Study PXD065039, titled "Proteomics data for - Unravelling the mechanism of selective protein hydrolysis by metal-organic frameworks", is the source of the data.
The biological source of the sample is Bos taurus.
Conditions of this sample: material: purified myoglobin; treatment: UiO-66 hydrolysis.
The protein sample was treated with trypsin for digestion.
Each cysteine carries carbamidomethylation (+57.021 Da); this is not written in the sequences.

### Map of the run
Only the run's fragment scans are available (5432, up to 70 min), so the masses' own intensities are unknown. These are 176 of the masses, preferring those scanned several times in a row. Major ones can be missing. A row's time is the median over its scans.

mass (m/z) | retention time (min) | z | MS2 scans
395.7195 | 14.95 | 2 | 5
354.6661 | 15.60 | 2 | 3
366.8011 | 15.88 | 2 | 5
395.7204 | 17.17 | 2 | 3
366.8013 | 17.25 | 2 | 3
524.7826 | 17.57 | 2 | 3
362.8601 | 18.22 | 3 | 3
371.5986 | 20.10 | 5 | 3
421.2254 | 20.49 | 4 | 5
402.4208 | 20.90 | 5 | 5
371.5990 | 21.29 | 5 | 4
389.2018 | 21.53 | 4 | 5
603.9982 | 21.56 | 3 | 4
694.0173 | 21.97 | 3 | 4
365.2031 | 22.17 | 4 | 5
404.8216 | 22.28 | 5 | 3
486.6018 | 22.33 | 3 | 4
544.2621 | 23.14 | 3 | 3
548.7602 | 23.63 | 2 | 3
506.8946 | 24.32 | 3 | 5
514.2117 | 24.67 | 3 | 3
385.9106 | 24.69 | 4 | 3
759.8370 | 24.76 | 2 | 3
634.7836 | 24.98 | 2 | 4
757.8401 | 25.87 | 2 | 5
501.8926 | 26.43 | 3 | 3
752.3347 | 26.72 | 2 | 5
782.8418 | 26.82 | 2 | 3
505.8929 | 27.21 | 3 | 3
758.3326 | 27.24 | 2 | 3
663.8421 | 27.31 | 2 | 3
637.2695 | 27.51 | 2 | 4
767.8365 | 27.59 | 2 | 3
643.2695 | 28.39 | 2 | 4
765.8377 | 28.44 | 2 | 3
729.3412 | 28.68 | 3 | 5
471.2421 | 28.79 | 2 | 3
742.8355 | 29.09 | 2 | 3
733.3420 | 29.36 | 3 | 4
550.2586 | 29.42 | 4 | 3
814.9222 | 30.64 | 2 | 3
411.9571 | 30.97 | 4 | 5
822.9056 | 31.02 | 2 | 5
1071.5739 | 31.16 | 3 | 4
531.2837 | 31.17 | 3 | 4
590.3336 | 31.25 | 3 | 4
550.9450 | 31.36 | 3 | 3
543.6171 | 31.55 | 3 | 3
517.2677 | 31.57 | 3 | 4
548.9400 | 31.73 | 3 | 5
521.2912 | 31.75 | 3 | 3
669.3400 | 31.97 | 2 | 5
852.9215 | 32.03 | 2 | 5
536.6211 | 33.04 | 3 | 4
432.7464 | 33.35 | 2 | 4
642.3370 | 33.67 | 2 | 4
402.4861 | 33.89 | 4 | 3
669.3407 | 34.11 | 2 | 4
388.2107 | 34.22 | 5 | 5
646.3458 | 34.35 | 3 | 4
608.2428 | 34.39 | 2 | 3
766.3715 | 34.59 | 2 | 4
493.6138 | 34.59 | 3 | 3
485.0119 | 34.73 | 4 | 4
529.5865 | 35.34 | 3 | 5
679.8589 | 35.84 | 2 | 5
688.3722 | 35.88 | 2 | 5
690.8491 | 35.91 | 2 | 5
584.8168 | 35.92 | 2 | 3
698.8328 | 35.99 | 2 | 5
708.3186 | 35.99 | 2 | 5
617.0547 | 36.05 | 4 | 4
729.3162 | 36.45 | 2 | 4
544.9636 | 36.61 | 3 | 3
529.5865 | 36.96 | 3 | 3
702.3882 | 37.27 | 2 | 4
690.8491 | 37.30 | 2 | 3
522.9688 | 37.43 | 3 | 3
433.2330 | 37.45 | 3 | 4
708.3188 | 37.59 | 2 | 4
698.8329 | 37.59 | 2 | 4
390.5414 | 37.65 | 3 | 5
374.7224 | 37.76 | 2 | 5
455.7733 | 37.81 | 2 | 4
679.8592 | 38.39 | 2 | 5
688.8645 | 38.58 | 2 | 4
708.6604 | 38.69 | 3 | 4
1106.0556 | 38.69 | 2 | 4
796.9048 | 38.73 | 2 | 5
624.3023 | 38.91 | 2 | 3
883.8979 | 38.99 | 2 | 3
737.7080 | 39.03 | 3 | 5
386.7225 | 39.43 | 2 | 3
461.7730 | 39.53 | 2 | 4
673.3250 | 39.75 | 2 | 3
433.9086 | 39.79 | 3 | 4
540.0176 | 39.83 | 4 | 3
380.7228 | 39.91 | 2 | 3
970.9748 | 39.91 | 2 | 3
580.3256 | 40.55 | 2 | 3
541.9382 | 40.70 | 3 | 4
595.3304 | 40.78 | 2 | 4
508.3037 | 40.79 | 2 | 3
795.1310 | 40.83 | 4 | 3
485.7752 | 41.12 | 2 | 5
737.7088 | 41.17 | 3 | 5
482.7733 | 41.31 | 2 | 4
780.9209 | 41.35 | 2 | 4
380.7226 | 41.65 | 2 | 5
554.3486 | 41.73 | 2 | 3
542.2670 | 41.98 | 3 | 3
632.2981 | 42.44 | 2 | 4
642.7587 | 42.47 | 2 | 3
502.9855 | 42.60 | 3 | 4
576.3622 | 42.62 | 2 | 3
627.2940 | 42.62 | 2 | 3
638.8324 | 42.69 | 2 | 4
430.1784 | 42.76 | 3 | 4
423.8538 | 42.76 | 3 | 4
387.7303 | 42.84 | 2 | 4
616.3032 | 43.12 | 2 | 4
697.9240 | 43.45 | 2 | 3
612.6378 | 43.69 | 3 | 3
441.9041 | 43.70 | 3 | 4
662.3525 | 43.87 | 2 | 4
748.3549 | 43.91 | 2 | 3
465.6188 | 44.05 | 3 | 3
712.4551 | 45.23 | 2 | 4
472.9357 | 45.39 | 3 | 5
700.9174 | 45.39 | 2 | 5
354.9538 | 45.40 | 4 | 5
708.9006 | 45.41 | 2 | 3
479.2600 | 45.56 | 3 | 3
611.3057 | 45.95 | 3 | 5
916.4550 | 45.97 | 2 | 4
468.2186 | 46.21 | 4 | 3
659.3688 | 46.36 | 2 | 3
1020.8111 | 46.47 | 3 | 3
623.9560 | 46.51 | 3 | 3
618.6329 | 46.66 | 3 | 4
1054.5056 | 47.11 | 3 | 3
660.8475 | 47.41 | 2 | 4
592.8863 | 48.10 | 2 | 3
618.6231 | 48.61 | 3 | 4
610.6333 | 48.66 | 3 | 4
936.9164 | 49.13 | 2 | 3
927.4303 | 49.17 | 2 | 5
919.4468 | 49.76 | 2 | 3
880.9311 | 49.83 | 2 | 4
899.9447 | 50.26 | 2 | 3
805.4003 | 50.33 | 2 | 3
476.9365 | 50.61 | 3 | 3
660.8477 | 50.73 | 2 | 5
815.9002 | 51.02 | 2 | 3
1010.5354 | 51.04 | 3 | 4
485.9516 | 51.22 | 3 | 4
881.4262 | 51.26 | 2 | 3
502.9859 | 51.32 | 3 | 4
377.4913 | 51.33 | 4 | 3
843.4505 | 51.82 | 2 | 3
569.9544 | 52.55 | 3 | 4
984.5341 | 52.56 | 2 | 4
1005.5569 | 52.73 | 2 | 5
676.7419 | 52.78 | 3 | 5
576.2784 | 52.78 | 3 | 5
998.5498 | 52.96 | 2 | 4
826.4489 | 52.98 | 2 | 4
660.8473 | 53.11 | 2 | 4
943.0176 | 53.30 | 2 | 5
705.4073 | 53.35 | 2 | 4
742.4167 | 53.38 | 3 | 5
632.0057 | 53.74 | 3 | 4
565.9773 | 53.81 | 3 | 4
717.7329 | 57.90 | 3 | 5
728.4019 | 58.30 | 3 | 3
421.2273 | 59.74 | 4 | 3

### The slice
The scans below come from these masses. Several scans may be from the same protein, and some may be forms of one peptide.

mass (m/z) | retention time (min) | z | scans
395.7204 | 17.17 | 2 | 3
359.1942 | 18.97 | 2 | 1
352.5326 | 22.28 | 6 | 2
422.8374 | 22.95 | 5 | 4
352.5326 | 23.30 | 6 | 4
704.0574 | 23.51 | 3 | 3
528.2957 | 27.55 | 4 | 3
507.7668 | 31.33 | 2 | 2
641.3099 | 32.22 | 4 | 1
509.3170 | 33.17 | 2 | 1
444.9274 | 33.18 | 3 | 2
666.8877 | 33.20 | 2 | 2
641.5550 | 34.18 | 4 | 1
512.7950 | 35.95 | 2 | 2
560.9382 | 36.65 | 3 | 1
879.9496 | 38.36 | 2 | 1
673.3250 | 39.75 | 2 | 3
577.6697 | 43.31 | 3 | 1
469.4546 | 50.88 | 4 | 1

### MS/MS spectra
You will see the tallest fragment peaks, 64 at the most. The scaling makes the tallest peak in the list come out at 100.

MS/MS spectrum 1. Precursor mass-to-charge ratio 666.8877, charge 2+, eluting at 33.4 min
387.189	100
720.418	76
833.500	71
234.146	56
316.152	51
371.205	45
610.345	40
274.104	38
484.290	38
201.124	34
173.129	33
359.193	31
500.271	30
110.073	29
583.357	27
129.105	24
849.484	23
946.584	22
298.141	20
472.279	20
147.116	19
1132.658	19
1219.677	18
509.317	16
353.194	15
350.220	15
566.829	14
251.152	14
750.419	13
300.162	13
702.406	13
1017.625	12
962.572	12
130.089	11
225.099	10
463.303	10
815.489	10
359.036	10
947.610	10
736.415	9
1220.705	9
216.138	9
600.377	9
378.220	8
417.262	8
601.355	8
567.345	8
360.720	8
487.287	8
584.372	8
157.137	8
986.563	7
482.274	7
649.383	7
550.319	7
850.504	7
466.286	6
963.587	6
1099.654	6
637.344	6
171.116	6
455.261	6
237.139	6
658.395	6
Proposed peptide: ISDAIIHVLHSK
Chance of being right: 0.99
Peak identities: 147.12: y1 +K | 234.15: y2 +S | 371.21: y3 +H | 484.29: y4 +L | 583.36: y5 +V | 720.42: y6 +H | 833.50: y7 +I | 946.58: y8 +I | 1017.63: y9 +A | 509.32: y9++ | 1132.66: y10 +D | 566.83: y10++ | 1219.68: y11 +S | 610.35: y11++ | 201.12: b2 +IS | 316.15: b3 +D | 387.19: b4 +A | 500.27: b5 +I | 750.42: b7 +IH | 849.48: b8 +V | 962.57: b9 +L | 550.32: b10++ +H | 130.09: y1-NH3 | 216.14: y2-H2O | 353.19: y3-H2O | 702.41: y6-H2O | 815.49: y7-H2O | 298.14: b3-H2O | 173.13: a2 | 359.19: a4 | 472.28: a5 | 225.10: int HS | 251.15: int IH | 274.10: int SDA | 350.22: int IHV | 463.30: int IIHV | 110.07: imm(H)

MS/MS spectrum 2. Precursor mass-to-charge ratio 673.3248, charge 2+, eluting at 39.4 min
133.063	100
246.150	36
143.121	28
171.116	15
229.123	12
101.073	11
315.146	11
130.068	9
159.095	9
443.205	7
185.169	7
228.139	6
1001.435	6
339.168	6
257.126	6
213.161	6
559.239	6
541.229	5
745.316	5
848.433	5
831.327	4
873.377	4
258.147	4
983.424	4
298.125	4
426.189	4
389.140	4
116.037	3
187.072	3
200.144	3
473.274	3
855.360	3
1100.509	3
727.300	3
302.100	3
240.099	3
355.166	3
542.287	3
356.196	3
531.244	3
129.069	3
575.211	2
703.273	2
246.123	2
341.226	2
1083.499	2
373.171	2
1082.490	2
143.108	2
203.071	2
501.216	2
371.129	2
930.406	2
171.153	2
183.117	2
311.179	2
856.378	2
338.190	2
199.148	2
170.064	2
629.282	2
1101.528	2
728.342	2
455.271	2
Proposed peptide: GLSDGEWQQVLN
Chance of being right: 0.99
Peak identities: 133.06: y1 +N | 473.27: y4 +QVL | 258.15: b3 +GLS | 373.17: b4 +D | 559.24: b6 +GE | 745.32: b7 +W | 873.38: b8 +Q | 1001.44: b9 +Q | 1100.51: b10 +V | 355.17: b4-H2O | 541.23: b6-H2O | 727.30: b7-H2O | 855.36: b8-H2O | 983.42: b9-H2O | 1082.49: b10-H2O | 143.12: a2 | 531.24: a6 | 187.07: int GE | 213.16: int VL | 257.13: int QQ | 302.10: int DGE | 315.15: int WQ | 356.20: int QQV | 443.21: int WQQ | 1083.50: b10-H2O isotope

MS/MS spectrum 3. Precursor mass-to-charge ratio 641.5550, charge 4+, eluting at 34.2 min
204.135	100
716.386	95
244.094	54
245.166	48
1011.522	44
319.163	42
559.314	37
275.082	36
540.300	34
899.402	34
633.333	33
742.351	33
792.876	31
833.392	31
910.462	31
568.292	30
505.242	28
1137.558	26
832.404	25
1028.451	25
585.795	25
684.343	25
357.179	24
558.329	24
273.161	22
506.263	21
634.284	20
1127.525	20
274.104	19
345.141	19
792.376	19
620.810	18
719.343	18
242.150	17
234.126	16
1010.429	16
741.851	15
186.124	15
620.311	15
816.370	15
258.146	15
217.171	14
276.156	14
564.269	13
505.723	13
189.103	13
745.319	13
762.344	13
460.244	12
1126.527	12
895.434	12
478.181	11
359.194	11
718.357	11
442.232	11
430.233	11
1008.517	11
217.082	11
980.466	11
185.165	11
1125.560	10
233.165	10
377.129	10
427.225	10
Proposed peptide: KTQ[Deamidated]TVCNFTDGALVQHQEWDGK
Chance of being right: 0.90
Peak identities: 204.14: y2 +GK | 319.16: y3 +D | 505.24: y4 +W | 634.28: y5 +E | 762.34: y6 +Q | 899.40: y7 +H | 1126.53: y9 +VQ | 620.31: y10++ +L | 684.34: y12++ +GA | 741.85: y13++ +D | 792.38: y14++ +T | 359.19: b3 +KTQ[Deamidated] | 460.24: b4 +T | 559.31: b5 +V | 719.34: b6 +C | 833.39: b7 +N | 980.47: b8 +F | 186.12: y2-H2O | 745.32: y6-NH3 | 1010.43: y8-NH3 | 505.72: y8-NH3++ | 442.23: b4-H2O | 816.37: b7-NH3 | 242.15: int GAL | 244.09: int DGA | 274.10: int TDG | 345.14: int TDGA | 357.18: int DGAL | 620.81: y10++ isotope | 792.88: y14++ isotope

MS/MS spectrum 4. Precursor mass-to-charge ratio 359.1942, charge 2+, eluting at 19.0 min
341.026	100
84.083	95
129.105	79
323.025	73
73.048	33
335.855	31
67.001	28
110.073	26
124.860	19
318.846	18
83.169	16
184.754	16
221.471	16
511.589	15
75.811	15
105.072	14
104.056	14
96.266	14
Proposed peptide: KLSDPGT
Chance of being right: 0.60
From: Cytochrome P450 family 4 subfamily A member 59 (CYP4A11, A0ABI0NZF4, Bos taurus), if the peptide is right
Peak identities: none

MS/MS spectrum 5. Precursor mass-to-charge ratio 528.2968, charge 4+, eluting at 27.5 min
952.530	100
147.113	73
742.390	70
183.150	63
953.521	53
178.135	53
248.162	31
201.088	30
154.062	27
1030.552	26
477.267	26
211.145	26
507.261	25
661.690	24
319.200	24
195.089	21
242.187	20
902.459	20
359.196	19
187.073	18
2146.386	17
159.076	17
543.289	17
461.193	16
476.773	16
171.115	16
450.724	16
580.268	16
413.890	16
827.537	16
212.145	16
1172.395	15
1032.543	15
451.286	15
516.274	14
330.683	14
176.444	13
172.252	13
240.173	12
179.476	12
Proposed peptide: KKGHHEAELKPLAQSHATK
Chance of being right: 0.99
Peak identities: 147.11: y1 +K | 248.16: y2 +T | 319.20: y3 +A | 543.29: y5 +SH | 742.39: y7 +AQ | 952.53: y9 +PL | 476.77: y9++ | 451.29: b4 | 359.20: b6++ +HE | 1030.55: b9 +AEL | 240.17: b2-NH3 | 450.72: b8-NH3++ | 507.26: b9-NH3++ | 183.15: int PL-CO | 195.09: int GH | 201.09: int EA | 211.15: int PL | 242.19: int LK | 461.19: int GHHE

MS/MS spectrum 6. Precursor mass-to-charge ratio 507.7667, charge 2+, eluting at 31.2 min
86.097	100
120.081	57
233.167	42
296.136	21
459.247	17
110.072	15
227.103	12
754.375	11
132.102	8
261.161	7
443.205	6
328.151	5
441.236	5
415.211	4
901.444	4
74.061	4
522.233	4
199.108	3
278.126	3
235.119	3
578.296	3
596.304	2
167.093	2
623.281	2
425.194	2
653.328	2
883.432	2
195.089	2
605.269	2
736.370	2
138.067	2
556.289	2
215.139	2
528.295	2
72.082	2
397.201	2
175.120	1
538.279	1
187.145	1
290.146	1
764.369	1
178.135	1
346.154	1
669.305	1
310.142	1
Proposed peptide: LFTGHPETL
Chance of being right: 0.99
Peak identities: 132.10: y1 +L | 459.25: y4 +PET | 596.30: y5 +H | 754.38: y7 +TG | 901.44: y8 +F | 261.16: b2 +LF | 556.29: b5 +TGH | 883.43: b8 +PET | 215.14: y2-H2O | 441.24: y4-H2O | 578.30: y5-H2O | 736.37: y7-H2O | 538.28: b5-H2O | 764.37: b7-H2O | 233.17: a2 | 528.30: a5 | 167.09: int GH-CO | 195.09: int GH | 199.11: int PE-CO | 227.10: int PE | 235.12: int HP | 278.13: int TGH-H2O | 296.14: int TGH | 310.14: int PET-H2O | 328.15: int PET | 443.21: int FTGH | 74.06: imm(T) | 86.10: imm(L/I) | 110.07: imm(H) | 120.08: imm(F)

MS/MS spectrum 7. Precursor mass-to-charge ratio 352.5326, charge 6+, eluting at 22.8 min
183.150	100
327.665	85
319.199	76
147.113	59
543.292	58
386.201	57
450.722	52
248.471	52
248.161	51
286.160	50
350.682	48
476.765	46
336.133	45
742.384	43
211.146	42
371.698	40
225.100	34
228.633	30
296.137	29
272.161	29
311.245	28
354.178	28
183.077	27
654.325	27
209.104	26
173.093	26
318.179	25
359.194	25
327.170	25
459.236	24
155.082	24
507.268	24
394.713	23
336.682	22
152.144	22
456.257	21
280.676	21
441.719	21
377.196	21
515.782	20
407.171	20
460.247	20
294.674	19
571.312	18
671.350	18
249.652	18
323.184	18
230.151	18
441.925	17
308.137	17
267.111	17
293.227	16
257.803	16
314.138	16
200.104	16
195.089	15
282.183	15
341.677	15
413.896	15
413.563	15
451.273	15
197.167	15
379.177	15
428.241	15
The same neutral mass as scan 5, at another charge, but 5 min earlier. Recurring here: scan 5's b6++, y1, y2, y3, y5, y7 and y9++.
Proposed peptide: KKGHHEAELKPLAQSHATK
Chance of being right: 0.99
Peak identities: 147.11: y1 +K | 248.16: y2 +T | 319.20: y3 +A | 456.26: y4 +H | 228.63: y4++ | 543.29: y5 +S | 671.35: y6 +Q | 742.38: y7 +A | 371.70: y7++ | 428.24: y8++ +L | 476.77: y9++ +P | 318.18: y9+++ | 294.67: b5++ | 359.19: b6++ +E | 394.71: b7++ +A | 459.24: b8++ +E | 515.78: b9++ +L | 230.15: y2-H2O | 654.33: y6-NH3 | 327.17: y6-H2O++ | 327.67: y6-NH3++ | 571.31: b5-NH3 | 286.16: b5-NH3++ | 350.68: b6-NH3++ | 386.20: b7-NH3++ | 450.72: b8-NH3++ | 507.27: b9-NH3++ | 155.08: int AT-H2O | 173.09: int AT | 183.15: int PL-CO | 195.09: int GH | 200.10: int AQ | 209.10: int HA | 211.15: int PL | 225.10: int SH | 267.11: int HE | 282.18: int PLA | 296.14: int SHA | 323.18: int KGH | 460.25: int KGHH

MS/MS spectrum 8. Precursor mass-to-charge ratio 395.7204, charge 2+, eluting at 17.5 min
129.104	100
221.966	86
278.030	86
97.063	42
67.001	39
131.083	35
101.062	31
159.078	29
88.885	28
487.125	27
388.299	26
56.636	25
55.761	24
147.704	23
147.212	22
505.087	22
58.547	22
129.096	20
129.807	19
Proposed peptide: not identified

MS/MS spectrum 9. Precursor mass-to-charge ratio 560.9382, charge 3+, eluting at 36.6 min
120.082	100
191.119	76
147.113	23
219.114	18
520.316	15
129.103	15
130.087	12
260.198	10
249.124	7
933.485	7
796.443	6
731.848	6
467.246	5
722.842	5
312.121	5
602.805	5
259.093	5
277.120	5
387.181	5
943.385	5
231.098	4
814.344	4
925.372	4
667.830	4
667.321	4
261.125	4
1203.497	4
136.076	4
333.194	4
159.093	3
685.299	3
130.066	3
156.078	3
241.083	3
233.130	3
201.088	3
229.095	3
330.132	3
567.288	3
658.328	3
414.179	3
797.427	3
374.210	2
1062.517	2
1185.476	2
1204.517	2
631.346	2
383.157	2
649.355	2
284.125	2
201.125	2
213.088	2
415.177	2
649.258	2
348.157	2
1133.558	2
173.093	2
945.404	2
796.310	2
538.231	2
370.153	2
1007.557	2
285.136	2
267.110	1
Proposed peptide: AFEEAAEHFQ[Deamidated]PYIK
Chance of being right: 0.99
Peak identities: 147.11: y1 +K | 260.20: y2 +I | 520.32: y4 +PY | 649.36: y5 +Q[Deamidated] | 933.49: y7 +HF | 467.25: y7++ | 1062.52: y8 +E | 1133.56: y9 +A | 567.29: y9++ | 602.81: y10++ +A | 667.32: y11++ +E | 731.85: y12++ +E | 219.11: b2 +AF | 348.16: b3 +E | 129.10: y1-H2O | 130.09: y1-NH3 | 658.33: y11-H2O++ | 722.84: y12-H2O++ | 191.12: a2 | 173.09: int EA-CO | 201.09: int EA | 231.10: int EE-CO | 233.13: int PY-CO | 241.08: int EE-H2O | 249.12: int FE-CO | 259.09: int EE | 261.13: int PY | 267.11: int EH | 277.12: int FE | 285.14: int HF | 312.12: int EEA-H2O | 330.13: int EEA | 374.21: int PYI | 414.18: int EHF | 120.08: imm(F) | 136.08: imm(Y)

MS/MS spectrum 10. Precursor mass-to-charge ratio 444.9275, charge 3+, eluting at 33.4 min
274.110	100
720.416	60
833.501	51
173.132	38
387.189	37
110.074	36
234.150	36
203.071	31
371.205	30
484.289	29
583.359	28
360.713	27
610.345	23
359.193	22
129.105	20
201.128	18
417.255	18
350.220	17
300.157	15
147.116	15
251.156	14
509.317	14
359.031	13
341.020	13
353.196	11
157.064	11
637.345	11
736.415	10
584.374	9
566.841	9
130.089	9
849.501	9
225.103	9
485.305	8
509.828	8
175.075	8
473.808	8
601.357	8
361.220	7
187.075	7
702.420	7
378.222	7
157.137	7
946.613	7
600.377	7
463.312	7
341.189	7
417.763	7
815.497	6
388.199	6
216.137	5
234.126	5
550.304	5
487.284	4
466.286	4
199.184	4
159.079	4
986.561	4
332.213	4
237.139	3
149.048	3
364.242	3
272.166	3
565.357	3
Same neutral mass as scan 1, at another charge and at about the same time. Shared peaks include that scan's y1, y3, y4, y5, y6, y7, y9++ and y11++.
Proposed peptide: ISDAIIHVLHSK
Chance of being right: 0.99
Peak identities: 147.12: y1 +K | 371.21: y3 +HS | 484.29: y4 +L | 583.36: y5 +V | 720.42: y6 +H | 360.71: y6++ | 833.50: y7 +I | 417.26: y7++ | 509.32: y9++ +AI | 378.22: y10+++ +D | 610.35: y11++ +S | 387.19: b4 | 216.14: y2-H2O | 353.20: y3-H2O | 815.50: y7-H2O | 359.19: a4 | 300.16: int DAI | 350.22: int IHV | 110.07: imm(H)

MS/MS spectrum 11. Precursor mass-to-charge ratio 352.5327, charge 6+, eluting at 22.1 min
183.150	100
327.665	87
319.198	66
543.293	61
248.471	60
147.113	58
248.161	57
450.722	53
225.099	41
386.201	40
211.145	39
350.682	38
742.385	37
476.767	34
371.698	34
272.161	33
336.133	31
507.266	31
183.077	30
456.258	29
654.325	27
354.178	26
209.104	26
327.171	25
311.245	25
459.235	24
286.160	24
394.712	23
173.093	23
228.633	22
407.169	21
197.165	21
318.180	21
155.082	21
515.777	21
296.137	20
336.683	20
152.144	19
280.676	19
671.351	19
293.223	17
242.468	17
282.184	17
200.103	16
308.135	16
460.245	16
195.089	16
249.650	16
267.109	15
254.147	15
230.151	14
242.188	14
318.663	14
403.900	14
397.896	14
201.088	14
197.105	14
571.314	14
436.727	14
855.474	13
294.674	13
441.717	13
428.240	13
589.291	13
The same precursor as scan 7. Recurring here: scan 7's y4++, y5, y6, y7, y7++, y8++, y9++ and y9+++.
Proposed peptide: KKGHHEAELKPLAQSHATK
Chance of being right: 0.99
Peak identities: 147.11: y1 +K | 248.16: y2 +T | 319.20: y3 +A | 456.26: y4 +H | 228.63: y4++ | 543.29: y5 +S | 671.35: y6 +Q | 742.39: y7 +A | 371.70: y7++ | 855.47: y8 +L | 428.24: y8++ | 476.77: y9++ +P | 318.18: y9+++ | 294.67: b5++ | 394.71: b7++ +EA | 459.24: b8++ +E | 515.78: b9++ +L | 230.15: y2-H2O | 654.33: y6-NH3 | 327.17: y6-H2O++ | 327.67: y6-NH3++ | 571.31: b5-NH3 | 286.16: b5-NH3++ | 350.68: b6-NH3++ | 386.20: b7-NH3++ | 450.72: b8-NH3++ | 507.27: b9-NH3++ | 155.08: int AT-H2O | 173.09: int AT | 183.08: int EA-H2O | 183.15: int PL-CO | 195.09: int GH | 197.11: int SH-CO | 200.10: int AQ | 201.09: int EA | 209.10: int HA | 211.15: int PL | 225.10: int SH | 242.19: int LK | 267.11: int HE | 282.18: int PLA | 296.14: int SHA | 460.25: int KGHH

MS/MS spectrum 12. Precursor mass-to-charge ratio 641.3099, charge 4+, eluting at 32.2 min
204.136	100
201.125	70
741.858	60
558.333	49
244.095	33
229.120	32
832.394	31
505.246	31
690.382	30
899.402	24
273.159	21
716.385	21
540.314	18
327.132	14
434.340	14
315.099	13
Against scan 3, the neutral mass is about 0.98 Da lighter. Shared peaks include that scan's y2, y4, y7 and y13++. Shifted by that mass: that scan's b5 to 558.33, b7 to 832.39.
Proposed peptide: KTQTVCNFTDGALVQHQEWDGK
Chance of being right: 0.90
Peak identities: 204.14: y2 +GK | 505.25: y4 +WD | 899.40: y7 +HQE | 741.86: y13++ | 558.33: b5 | 832.39: b7 +CN | 540.31: b5-H2O | 201.13: int TV | 244.10: int DGA

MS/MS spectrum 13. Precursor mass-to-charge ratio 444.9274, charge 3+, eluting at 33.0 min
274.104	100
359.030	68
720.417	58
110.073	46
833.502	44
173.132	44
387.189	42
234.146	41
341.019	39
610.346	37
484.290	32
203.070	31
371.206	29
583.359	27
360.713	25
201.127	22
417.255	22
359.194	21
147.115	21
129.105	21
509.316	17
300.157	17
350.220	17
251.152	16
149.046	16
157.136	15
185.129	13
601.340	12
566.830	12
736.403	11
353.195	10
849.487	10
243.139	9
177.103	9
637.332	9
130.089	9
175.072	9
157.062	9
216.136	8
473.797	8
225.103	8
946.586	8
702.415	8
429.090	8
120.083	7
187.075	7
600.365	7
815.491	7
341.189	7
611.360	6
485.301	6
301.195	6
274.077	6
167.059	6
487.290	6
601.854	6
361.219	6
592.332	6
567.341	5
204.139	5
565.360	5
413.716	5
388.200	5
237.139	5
Same precursor as scan 10 and at about the same time. Shared peaks include scan 10's y4, y5, y6, y6++, y7, y7++, y9++ and y11++.
Proposed peptide: ISDAIIHVLHSK
Chance of being right: 0.99
Peak identities: 147.12: y1 +K | 234.15: y2 +S | 371.21: y3 +H | 484.29: y4 +L | 583.36: y5 +V | 720.42: y6 +H | 360.71: y6++ | 833.50: y7 +I | 417.26: y7++ | 946.59: y8 +I | 473.80: y8++ | 509.32: y9++ +A | 566.83: y10++ +D | 610.35: y11++ +S | 387.19: b4 | 849.49: b8 | 129.11: y1-H2O | 130.09: y1-NH3 | 216.14: y2-H2O | 353.20: y3-H2O | 177.10: y3-H2O++ | 815.49: y7-H2O | 601.34: y11-H2O++ | 173.13: a2 | 359.19: a4 | 185.13: int AI | 251.15: int IH | 274.10: int SDA | 300.16: int DAI | 350.22: int IHV | 110.07: imm(H)

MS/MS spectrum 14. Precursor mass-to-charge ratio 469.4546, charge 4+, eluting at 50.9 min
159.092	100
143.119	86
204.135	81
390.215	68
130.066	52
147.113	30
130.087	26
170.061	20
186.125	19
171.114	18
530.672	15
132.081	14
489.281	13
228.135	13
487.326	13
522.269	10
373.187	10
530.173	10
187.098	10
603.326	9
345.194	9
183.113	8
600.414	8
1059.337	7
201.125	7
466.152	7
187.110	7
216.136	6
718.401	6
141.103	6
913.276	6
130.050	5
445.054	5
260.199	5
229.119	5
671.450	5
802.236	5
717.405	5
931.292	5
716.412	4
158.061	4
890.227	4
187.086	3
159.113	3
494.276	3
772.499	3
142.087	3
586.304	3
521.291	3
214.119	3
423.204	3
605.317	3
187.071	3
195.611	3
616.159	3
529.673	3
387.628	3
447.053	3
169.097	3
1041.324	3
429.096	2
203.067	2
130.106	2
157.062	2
Proposed peptide: no reliable match

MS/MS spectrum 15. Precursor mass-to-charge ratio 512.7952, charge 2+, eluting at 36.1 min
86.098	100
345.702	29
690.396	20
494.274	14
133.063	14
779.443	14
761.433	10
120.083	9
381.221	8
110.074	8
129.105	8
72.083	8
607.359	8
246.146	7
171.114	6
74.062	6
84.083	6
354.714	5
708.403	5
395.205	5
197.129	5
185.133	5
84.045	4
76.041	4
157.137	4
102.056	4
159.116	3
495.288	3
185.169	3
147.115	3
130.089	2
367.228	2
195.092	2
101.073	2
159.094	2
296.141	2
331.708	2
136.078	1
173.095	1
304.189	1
Proposed peptide: HGTVVLTALGG
Chance of being right: 0.99
Peak identities: 133.06: y2 +GG | 246.15: y3 +L | 395.21: b4 | 494.27: b5 +V | 607.36: b6 +L | 708.40: b7 +T | 779.44: b8 +A | 690.40: b7-H2O | 345.70: b7-H2O++ | 761.43: b8-H2O | 381.22: b8-H2O++ | 171.11: int LG | 72.08: imm(V) | 86.10: imm(L/I) | 110.07: imm(H)

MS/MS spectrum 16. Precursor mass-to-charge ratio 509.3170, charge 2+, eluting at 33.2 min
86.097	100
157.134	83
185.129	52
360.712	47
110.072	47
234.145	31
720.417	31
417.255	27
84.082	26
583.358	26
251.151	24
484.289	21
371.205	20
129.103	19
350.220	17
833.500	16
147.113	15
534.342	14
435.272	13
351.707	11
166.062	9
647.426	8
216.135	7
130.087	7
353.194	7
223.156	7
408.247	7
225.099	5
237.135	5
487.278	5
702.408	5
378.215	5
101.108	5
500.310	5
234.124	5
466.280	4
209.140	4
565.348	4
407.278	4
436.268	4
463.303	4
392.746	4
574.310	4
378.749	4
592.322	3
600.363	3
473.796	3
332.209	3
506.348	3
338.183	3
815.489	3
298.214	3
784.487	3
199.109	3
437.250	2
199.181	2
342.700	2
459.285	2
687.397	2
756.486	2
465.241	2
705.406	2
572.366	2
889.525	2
Compared with scan 13, the neutral mass is about 315.14 Da lighter. Recurring here: that scan's y3, y4, y5, y6, y6++, y7, y7++ and y8++. Moved by the same mass: scan 13's b8 to 534.34 (b5 here).
Proposed peptide: AIIHVLHSK
Chance of being right: 0.99
Peak identities: 147.11: y1 +K | 234.15: y2 +S | 371.21: y3 +H | 484.29: y4 +L | 583.36: y5 +V | 720.42: y6 +H | 360.71: y6++ | 833.50: y7 +I | 417.26: y7++ | 473.80: y8++ +I | 185.13: b2 +AI | 298.21: b3 +I | 435.27: b4 +H | 534.34: b5 +V | 647.43: b6 +L | 784.49: b7 +H | 392.75: b7++ | 129.10: y1-H2O | 130.09: y1-NH3 | 216.14: y2-H2O | 353.19: y3-H2O | 466.28: y4-H2O | 565.35: y5-H2O | 702.41: y6-H2O | 351.71: y6-H2O++ | 815.49: y7-H2O | 408.25: y7-H2O++ | 157.13: a2 | 407.28: a4 | 506.35: a5 | 756.49: a7 | 500.31: parent-H2O++ | 209.14: int HV-CO | 223.16: int IH-CO | 225.10: int HS | 237.14: int HV | 251.15: int IH | 338.18: int LHS | 350.22: int IHV | 437.25: int VLHS | 463.30: int IIHV | 487.28: int HVLH | 84.08: imm(K-NH3) | 86.10: imm(L/I) | 101.11: imm(K) | 110.07: imm(H)

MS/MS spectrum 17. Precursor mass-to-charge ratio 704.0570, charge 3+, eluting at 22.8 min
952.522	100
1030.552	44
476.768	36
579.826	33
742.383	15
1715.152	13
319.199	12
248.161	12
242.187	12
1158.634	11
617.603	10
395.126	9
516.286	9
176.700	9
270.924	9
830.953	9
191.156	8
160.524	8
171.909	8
Same neutral mass as scan 7, at another charge and at about the same time. The peaks in common include scan 7's y2, y3, y7 and y9++.
Proposed peptide: KKGHHEAELKPLAQSHATK
Chance of being right: 0.90
Peak identities: 248.16: y2 +TK | 319.20: y3 +A | 742.38: y7 | 952.52: y9 +PL | 476.77: y9++ | 1030.55: b9 | 1158.63: b10 +K | 579.83: b10++ | 242.19: int LK

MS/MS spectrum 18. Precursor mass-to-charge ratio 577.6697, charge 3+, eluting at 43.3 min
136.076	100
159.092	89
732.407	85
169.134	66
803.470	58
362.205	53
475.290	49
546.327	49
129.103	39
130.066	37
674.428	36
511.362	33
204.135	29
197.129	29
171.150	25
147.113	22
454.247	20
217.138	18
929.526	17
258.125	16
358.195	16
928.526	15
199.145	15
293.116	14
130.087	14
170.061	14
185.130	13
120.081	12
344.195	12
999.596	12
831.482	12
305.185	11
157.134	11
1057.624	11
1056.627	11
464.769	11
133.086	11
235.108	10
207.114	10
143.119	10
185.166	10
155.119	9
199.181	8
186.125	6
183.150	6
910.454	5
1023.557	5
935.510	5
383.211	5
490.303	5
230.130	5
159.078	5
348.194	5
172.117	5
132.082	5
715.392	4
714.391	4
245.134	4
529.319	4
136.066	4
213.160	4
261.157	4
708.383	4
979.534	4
Proposed peptide: KVVLAYEPVWAIGTGK
Chance of being right: 0.99
Peak identities: 147.11: y1 +K | 204.14: y2 +G | 305.19: y3 +T | 362.21: y4 +G | 475.29: y5 +I | 546.33: y6 +A | 732.41: y7 +W | 831.48: y8 +V | 928.53: y9 +P | 464.77: y9++ | 511.36: b5 | 674.43: b6 +Y | 803.47: b7 +E | 999.60: b9 +PV | 129.10: y1-H2O | 130.09: y1-NH3 | 186.13: y2-H2O | 344.20: y4-H2O | 714.39: y7-H2O | 358.20: y7-NH3++ | 155.12: b3-H2O++ | 157.13: int LA-CO | 159.08: int GT | 169.13: int PV-CO | 171.15: int VV-CO | 185.13: int LA | 185.17: int VL-CO | 197.13: int PV | 199.15: int VV | 207.11: int AY-CO | 213.16: int VL | 230.13: int WA-CO | 235.11: int AY | 258.13: int WA | 293.12: int YE | 348.19: int LAY | 383.21: int PVW | 454.25: int PVWA | 136.08: imm(Y) | 159.09: imm(W) | 929.53: y9 isotope

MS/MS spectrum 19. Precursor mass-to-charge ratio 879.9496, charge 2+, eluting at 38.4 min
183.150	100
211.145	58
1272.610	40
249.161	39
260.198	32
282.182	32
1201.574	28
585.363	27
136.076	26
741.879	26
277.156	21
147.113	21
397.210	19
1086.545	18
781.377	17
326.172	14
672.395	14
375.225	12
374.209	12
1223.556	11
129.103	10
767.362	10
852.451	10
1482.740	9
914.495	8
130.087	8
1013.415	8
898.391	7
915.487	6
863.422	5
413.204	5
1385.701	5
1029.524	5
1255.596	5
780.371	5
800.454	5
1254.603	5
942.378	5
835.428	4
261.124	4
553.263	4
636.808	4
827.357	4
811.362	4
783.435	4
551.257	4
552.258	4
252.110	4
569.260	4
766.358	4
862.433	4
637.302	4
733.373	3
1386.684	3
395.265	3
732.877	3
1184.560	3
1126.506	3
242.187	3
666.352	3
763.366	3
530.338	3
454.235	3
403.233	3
Proposed peptide: LYPIAN[Deamidated]GNN[Deamidated]QSPIDIK
Chance of being right: 0.50
Other candidates: LYPIAN[Deamidated]GN[Deamidated]NQSPIDIK, probability 0.45
Positional isomers that this scan does not fully resolve.
Peak identities, taking the likeliest candidate: 147.11: y1 +K | 260.20: y2 +I | 375.23: y3 +D | 585.36: y5 +PI | 672.40: y6 +S | 800.45: y7 +Q | 915.49: y8 +N[Deamidated] | 1029.52: y9 +N | 1086.55: y10 +G | 1201.57: y11 +N[Deamidated] | 1272.61: y12 +A | 636.81: y12++ | 1385.70: y13 +I | 1482.74: y14 +P | 741.88: y14++ | 277.16: b2 +LY | 374.21: b3 +P | 129.10: y1-H2O | 130.09: y1-NH3 | 242.19: y2-H2O | 783.44: y7-NH3 | 1254.60: y12-H2O | 1255.60: y12-NH3 | 732.88: y14-H2O++ | 249.16: a2 | 183.15: int PI-CO | 211.15: int PI | 261.12: int YP | 282.18: int PIA | 326.17: int PID | 397.21: int PIAN[Deamidated] | 413.20: int SPID | 454.24: int PIAN[Deamidated]G | 136.08: imm(Y) | 733.37: y14-H2O++ isotope

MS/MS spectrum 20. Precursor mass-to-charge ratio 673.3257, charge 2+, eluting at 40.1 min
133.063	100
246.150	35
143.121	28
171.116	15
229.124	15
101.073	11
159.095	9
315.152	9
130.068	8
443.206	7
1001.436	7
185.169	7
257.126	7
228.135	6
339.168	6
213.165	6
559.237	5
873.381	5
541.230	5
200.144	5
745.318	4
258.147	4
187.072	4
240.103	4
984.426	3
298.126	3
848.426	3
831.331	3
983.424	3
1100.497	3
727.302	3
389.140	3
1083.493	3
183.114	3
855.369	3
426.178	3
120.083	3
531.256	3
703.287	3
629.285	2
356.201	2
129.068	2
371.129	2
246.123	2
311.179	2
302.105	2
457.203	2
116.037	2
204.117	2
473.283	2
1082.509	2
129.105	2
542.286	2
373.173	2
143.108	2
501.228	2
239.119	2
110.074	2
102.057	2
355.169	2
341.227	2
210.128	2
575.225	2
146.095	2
Same precursor as scan 2. Shared peaks include that scan's b3, b4, b6, b7, b8, b9, b10 and y1.
Proposed peptide: GLSDGEWQQVLN
Chance of being right: 0.99
Peak identities: 133.06: y1 +N | 258.15: b3 +GLS | 373.17: b4 +D | 559.24: b6 +GE | 745.32: b7 +W | 873.38: b8 +Q | 1001.44: b9 +Q | 1100.50: b10 +V | 228.14: y2-H2O | 541.23: b6-H2O | 727.30: b7-H2O | 855.37: b8-H2O | 983.42: b9-H2O | 1082.51: b10-H2O | 1083.49: b10-NH3 | 143.12: a2 | 187.07: int GE | 257.13: int QQ | 443.21: int WQQ | 984.43: b9-H2O isotope

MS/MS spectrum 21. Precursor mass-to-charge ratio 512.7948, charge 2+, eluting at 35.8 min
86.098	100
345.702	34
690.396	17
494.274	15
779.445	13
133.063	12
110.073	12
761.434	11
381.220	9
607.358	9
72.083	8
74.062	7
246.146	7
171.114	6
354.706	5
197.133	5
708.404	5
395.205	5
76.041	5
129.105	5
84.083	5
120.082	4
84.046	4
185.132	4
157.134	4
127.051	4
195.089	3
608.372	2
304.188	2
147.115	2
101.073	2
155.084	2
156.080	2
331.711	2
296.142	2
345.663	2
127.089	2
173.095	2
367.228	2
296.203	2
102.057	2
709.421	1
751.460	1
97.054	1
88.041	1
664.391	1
Same precursor as scan 15 and at about the same time. Shared peaks include that scan's b4, b5, b6, b7, b8, y2 and y3.
Proposed peptide: HGTVVLTALGG
Chance of being right: 0.99
Peak identities: 133.06: y2 +GG | 246.15: y3 +L | 195.09: b2 +HG | 395.21: b4 +TV | 494.27: b5 +V | 607.36: b6 +L | 708.40: b7 +T | 354.71: b7++ | 779.45: b8 +A | 690.40: b7-H2O | 345.70: b7-H2O++ | 761.43: b8-H2O | 381.22: b8-H2O++ | 171.11: int LG | 173.10: int TA | 72.08: imm(V) | 86.10: imm(L/I) | 110.07: imm(H)

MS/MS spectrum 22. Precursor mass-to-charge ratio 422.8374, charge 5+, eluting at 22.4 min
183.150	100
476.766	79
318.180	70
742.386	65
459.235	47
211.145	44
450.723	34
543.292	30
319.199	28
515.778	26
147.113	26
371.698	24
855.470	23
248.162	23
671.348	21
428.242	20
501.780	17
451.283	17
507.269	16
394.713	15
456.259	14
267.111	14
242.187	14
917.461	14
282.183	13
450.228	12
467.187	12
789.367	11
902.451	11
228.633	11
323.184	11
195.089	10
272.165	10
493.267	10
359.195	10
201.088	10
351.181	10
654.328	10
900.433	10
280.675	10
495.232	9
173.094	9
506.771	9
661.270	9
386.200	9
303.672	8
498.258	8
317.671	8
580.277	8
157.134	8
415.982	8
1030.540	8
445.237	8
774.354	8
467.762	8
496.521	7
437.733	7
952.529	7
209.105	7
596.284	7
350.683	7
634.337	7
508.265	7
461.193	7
Same neutral mass as scan 7, in a different charge state and at about the same time. Recurring here: that scan's y4++, y5, y6, y7, y7++, y8++, y9++ and y9+++.
Proposed peptide: KKGHHEAELKPLAQSHATK
Chance of being right: 0.99
Peak identities: 147.11: y1 +K | 248.16: y2 +T | 319.20: y3 +A | 456.26: y4 +H | 228.63: y4++ | 543.29: y5 +S | 671.35: y6 +Q | 742.39: y7 +A | 371.70: y7++ | 855.47: y8 +L | 428.24: y8++ | 952.53: y9 +P | 476.77: y9++ | 318.18: y9+++ | 451.28: b4 | 359.20: b6++ +HE | 394.71: b7++ +A | 917.46: b8 +E | 459.24: b8++ | 1030.54: b9 +L | 515.78: b9++ | 654.33: y6-NH3 | 467.76: y9-H2O++ | 350.68: b6-NH3++ | 386.20: b7-NH3++ | 900.43: b8-NH3 | 450.23: b8-H2O++ | 450.72: b8-NH3++ | 506.77: b9-H2O++ | 507.27: b9-NH3++ | 173.09: int AT | 183.15: int PL-CO | 195.09: int GH | 201.09: int EA | 209.11: int HA | 211.15: int PL | 242.19: int LK | 267.11: int HE | 282.18: int PLA | 323.18: int KGH | 461.19: int GHHE | 467.19: int HEAE | 634.34: int PLAQSH

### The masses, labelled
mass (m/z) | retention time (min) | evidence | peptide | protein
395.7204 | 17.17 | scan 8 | no label | -
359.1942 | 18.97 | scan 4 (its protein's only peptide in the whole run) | KLSDPGT (uncertain) | CYP4A11, if the peptide is right (rests on one peptide)
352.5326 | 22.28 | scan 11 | KKGHHEAELKPLAQSHATK | -
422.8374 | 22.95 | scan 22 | KKGHHEAELKPLAQSHATK | -
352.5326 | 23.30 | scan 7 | KKGHHEAELKPLAQSHATK | -
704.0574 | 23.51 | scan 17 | KKGHHEAELKPLAQSHATK | -
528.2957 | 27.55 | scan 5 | KKGHHEAELKPLAQSHATK | -
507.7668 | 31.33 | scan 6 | LFTGHPETL | -
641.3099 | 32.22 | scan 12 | KTQTVCNFTDGALVQHQEWDGK | -
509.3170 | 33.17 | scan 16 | AIIHVLHSK | -
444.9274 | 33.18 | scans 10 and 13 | ISDAIIHVLHSK | -
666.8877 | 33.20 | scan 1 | ISDAIIHVLHSK | -
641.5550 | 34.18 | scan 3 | KTQ[Deamidated]TVCNFTDGALVQHQEWDGK | -
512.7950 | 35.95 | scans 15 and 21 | HGTVVLTALGG | -
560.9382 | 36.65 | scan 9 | AFEEAAEHFQ[Deamidated]PYIK | -
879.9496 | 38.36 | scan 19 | LYPIAN[Deamidated]GNN[Deamidated]QSPIDIK (site uncertain) | -
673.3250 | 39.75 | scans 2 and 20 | GLSDGEWQQVLN | -
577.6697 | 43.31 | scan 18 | KVVLAYEPVWAIGTGK | -
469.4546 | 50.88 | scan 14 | no label | -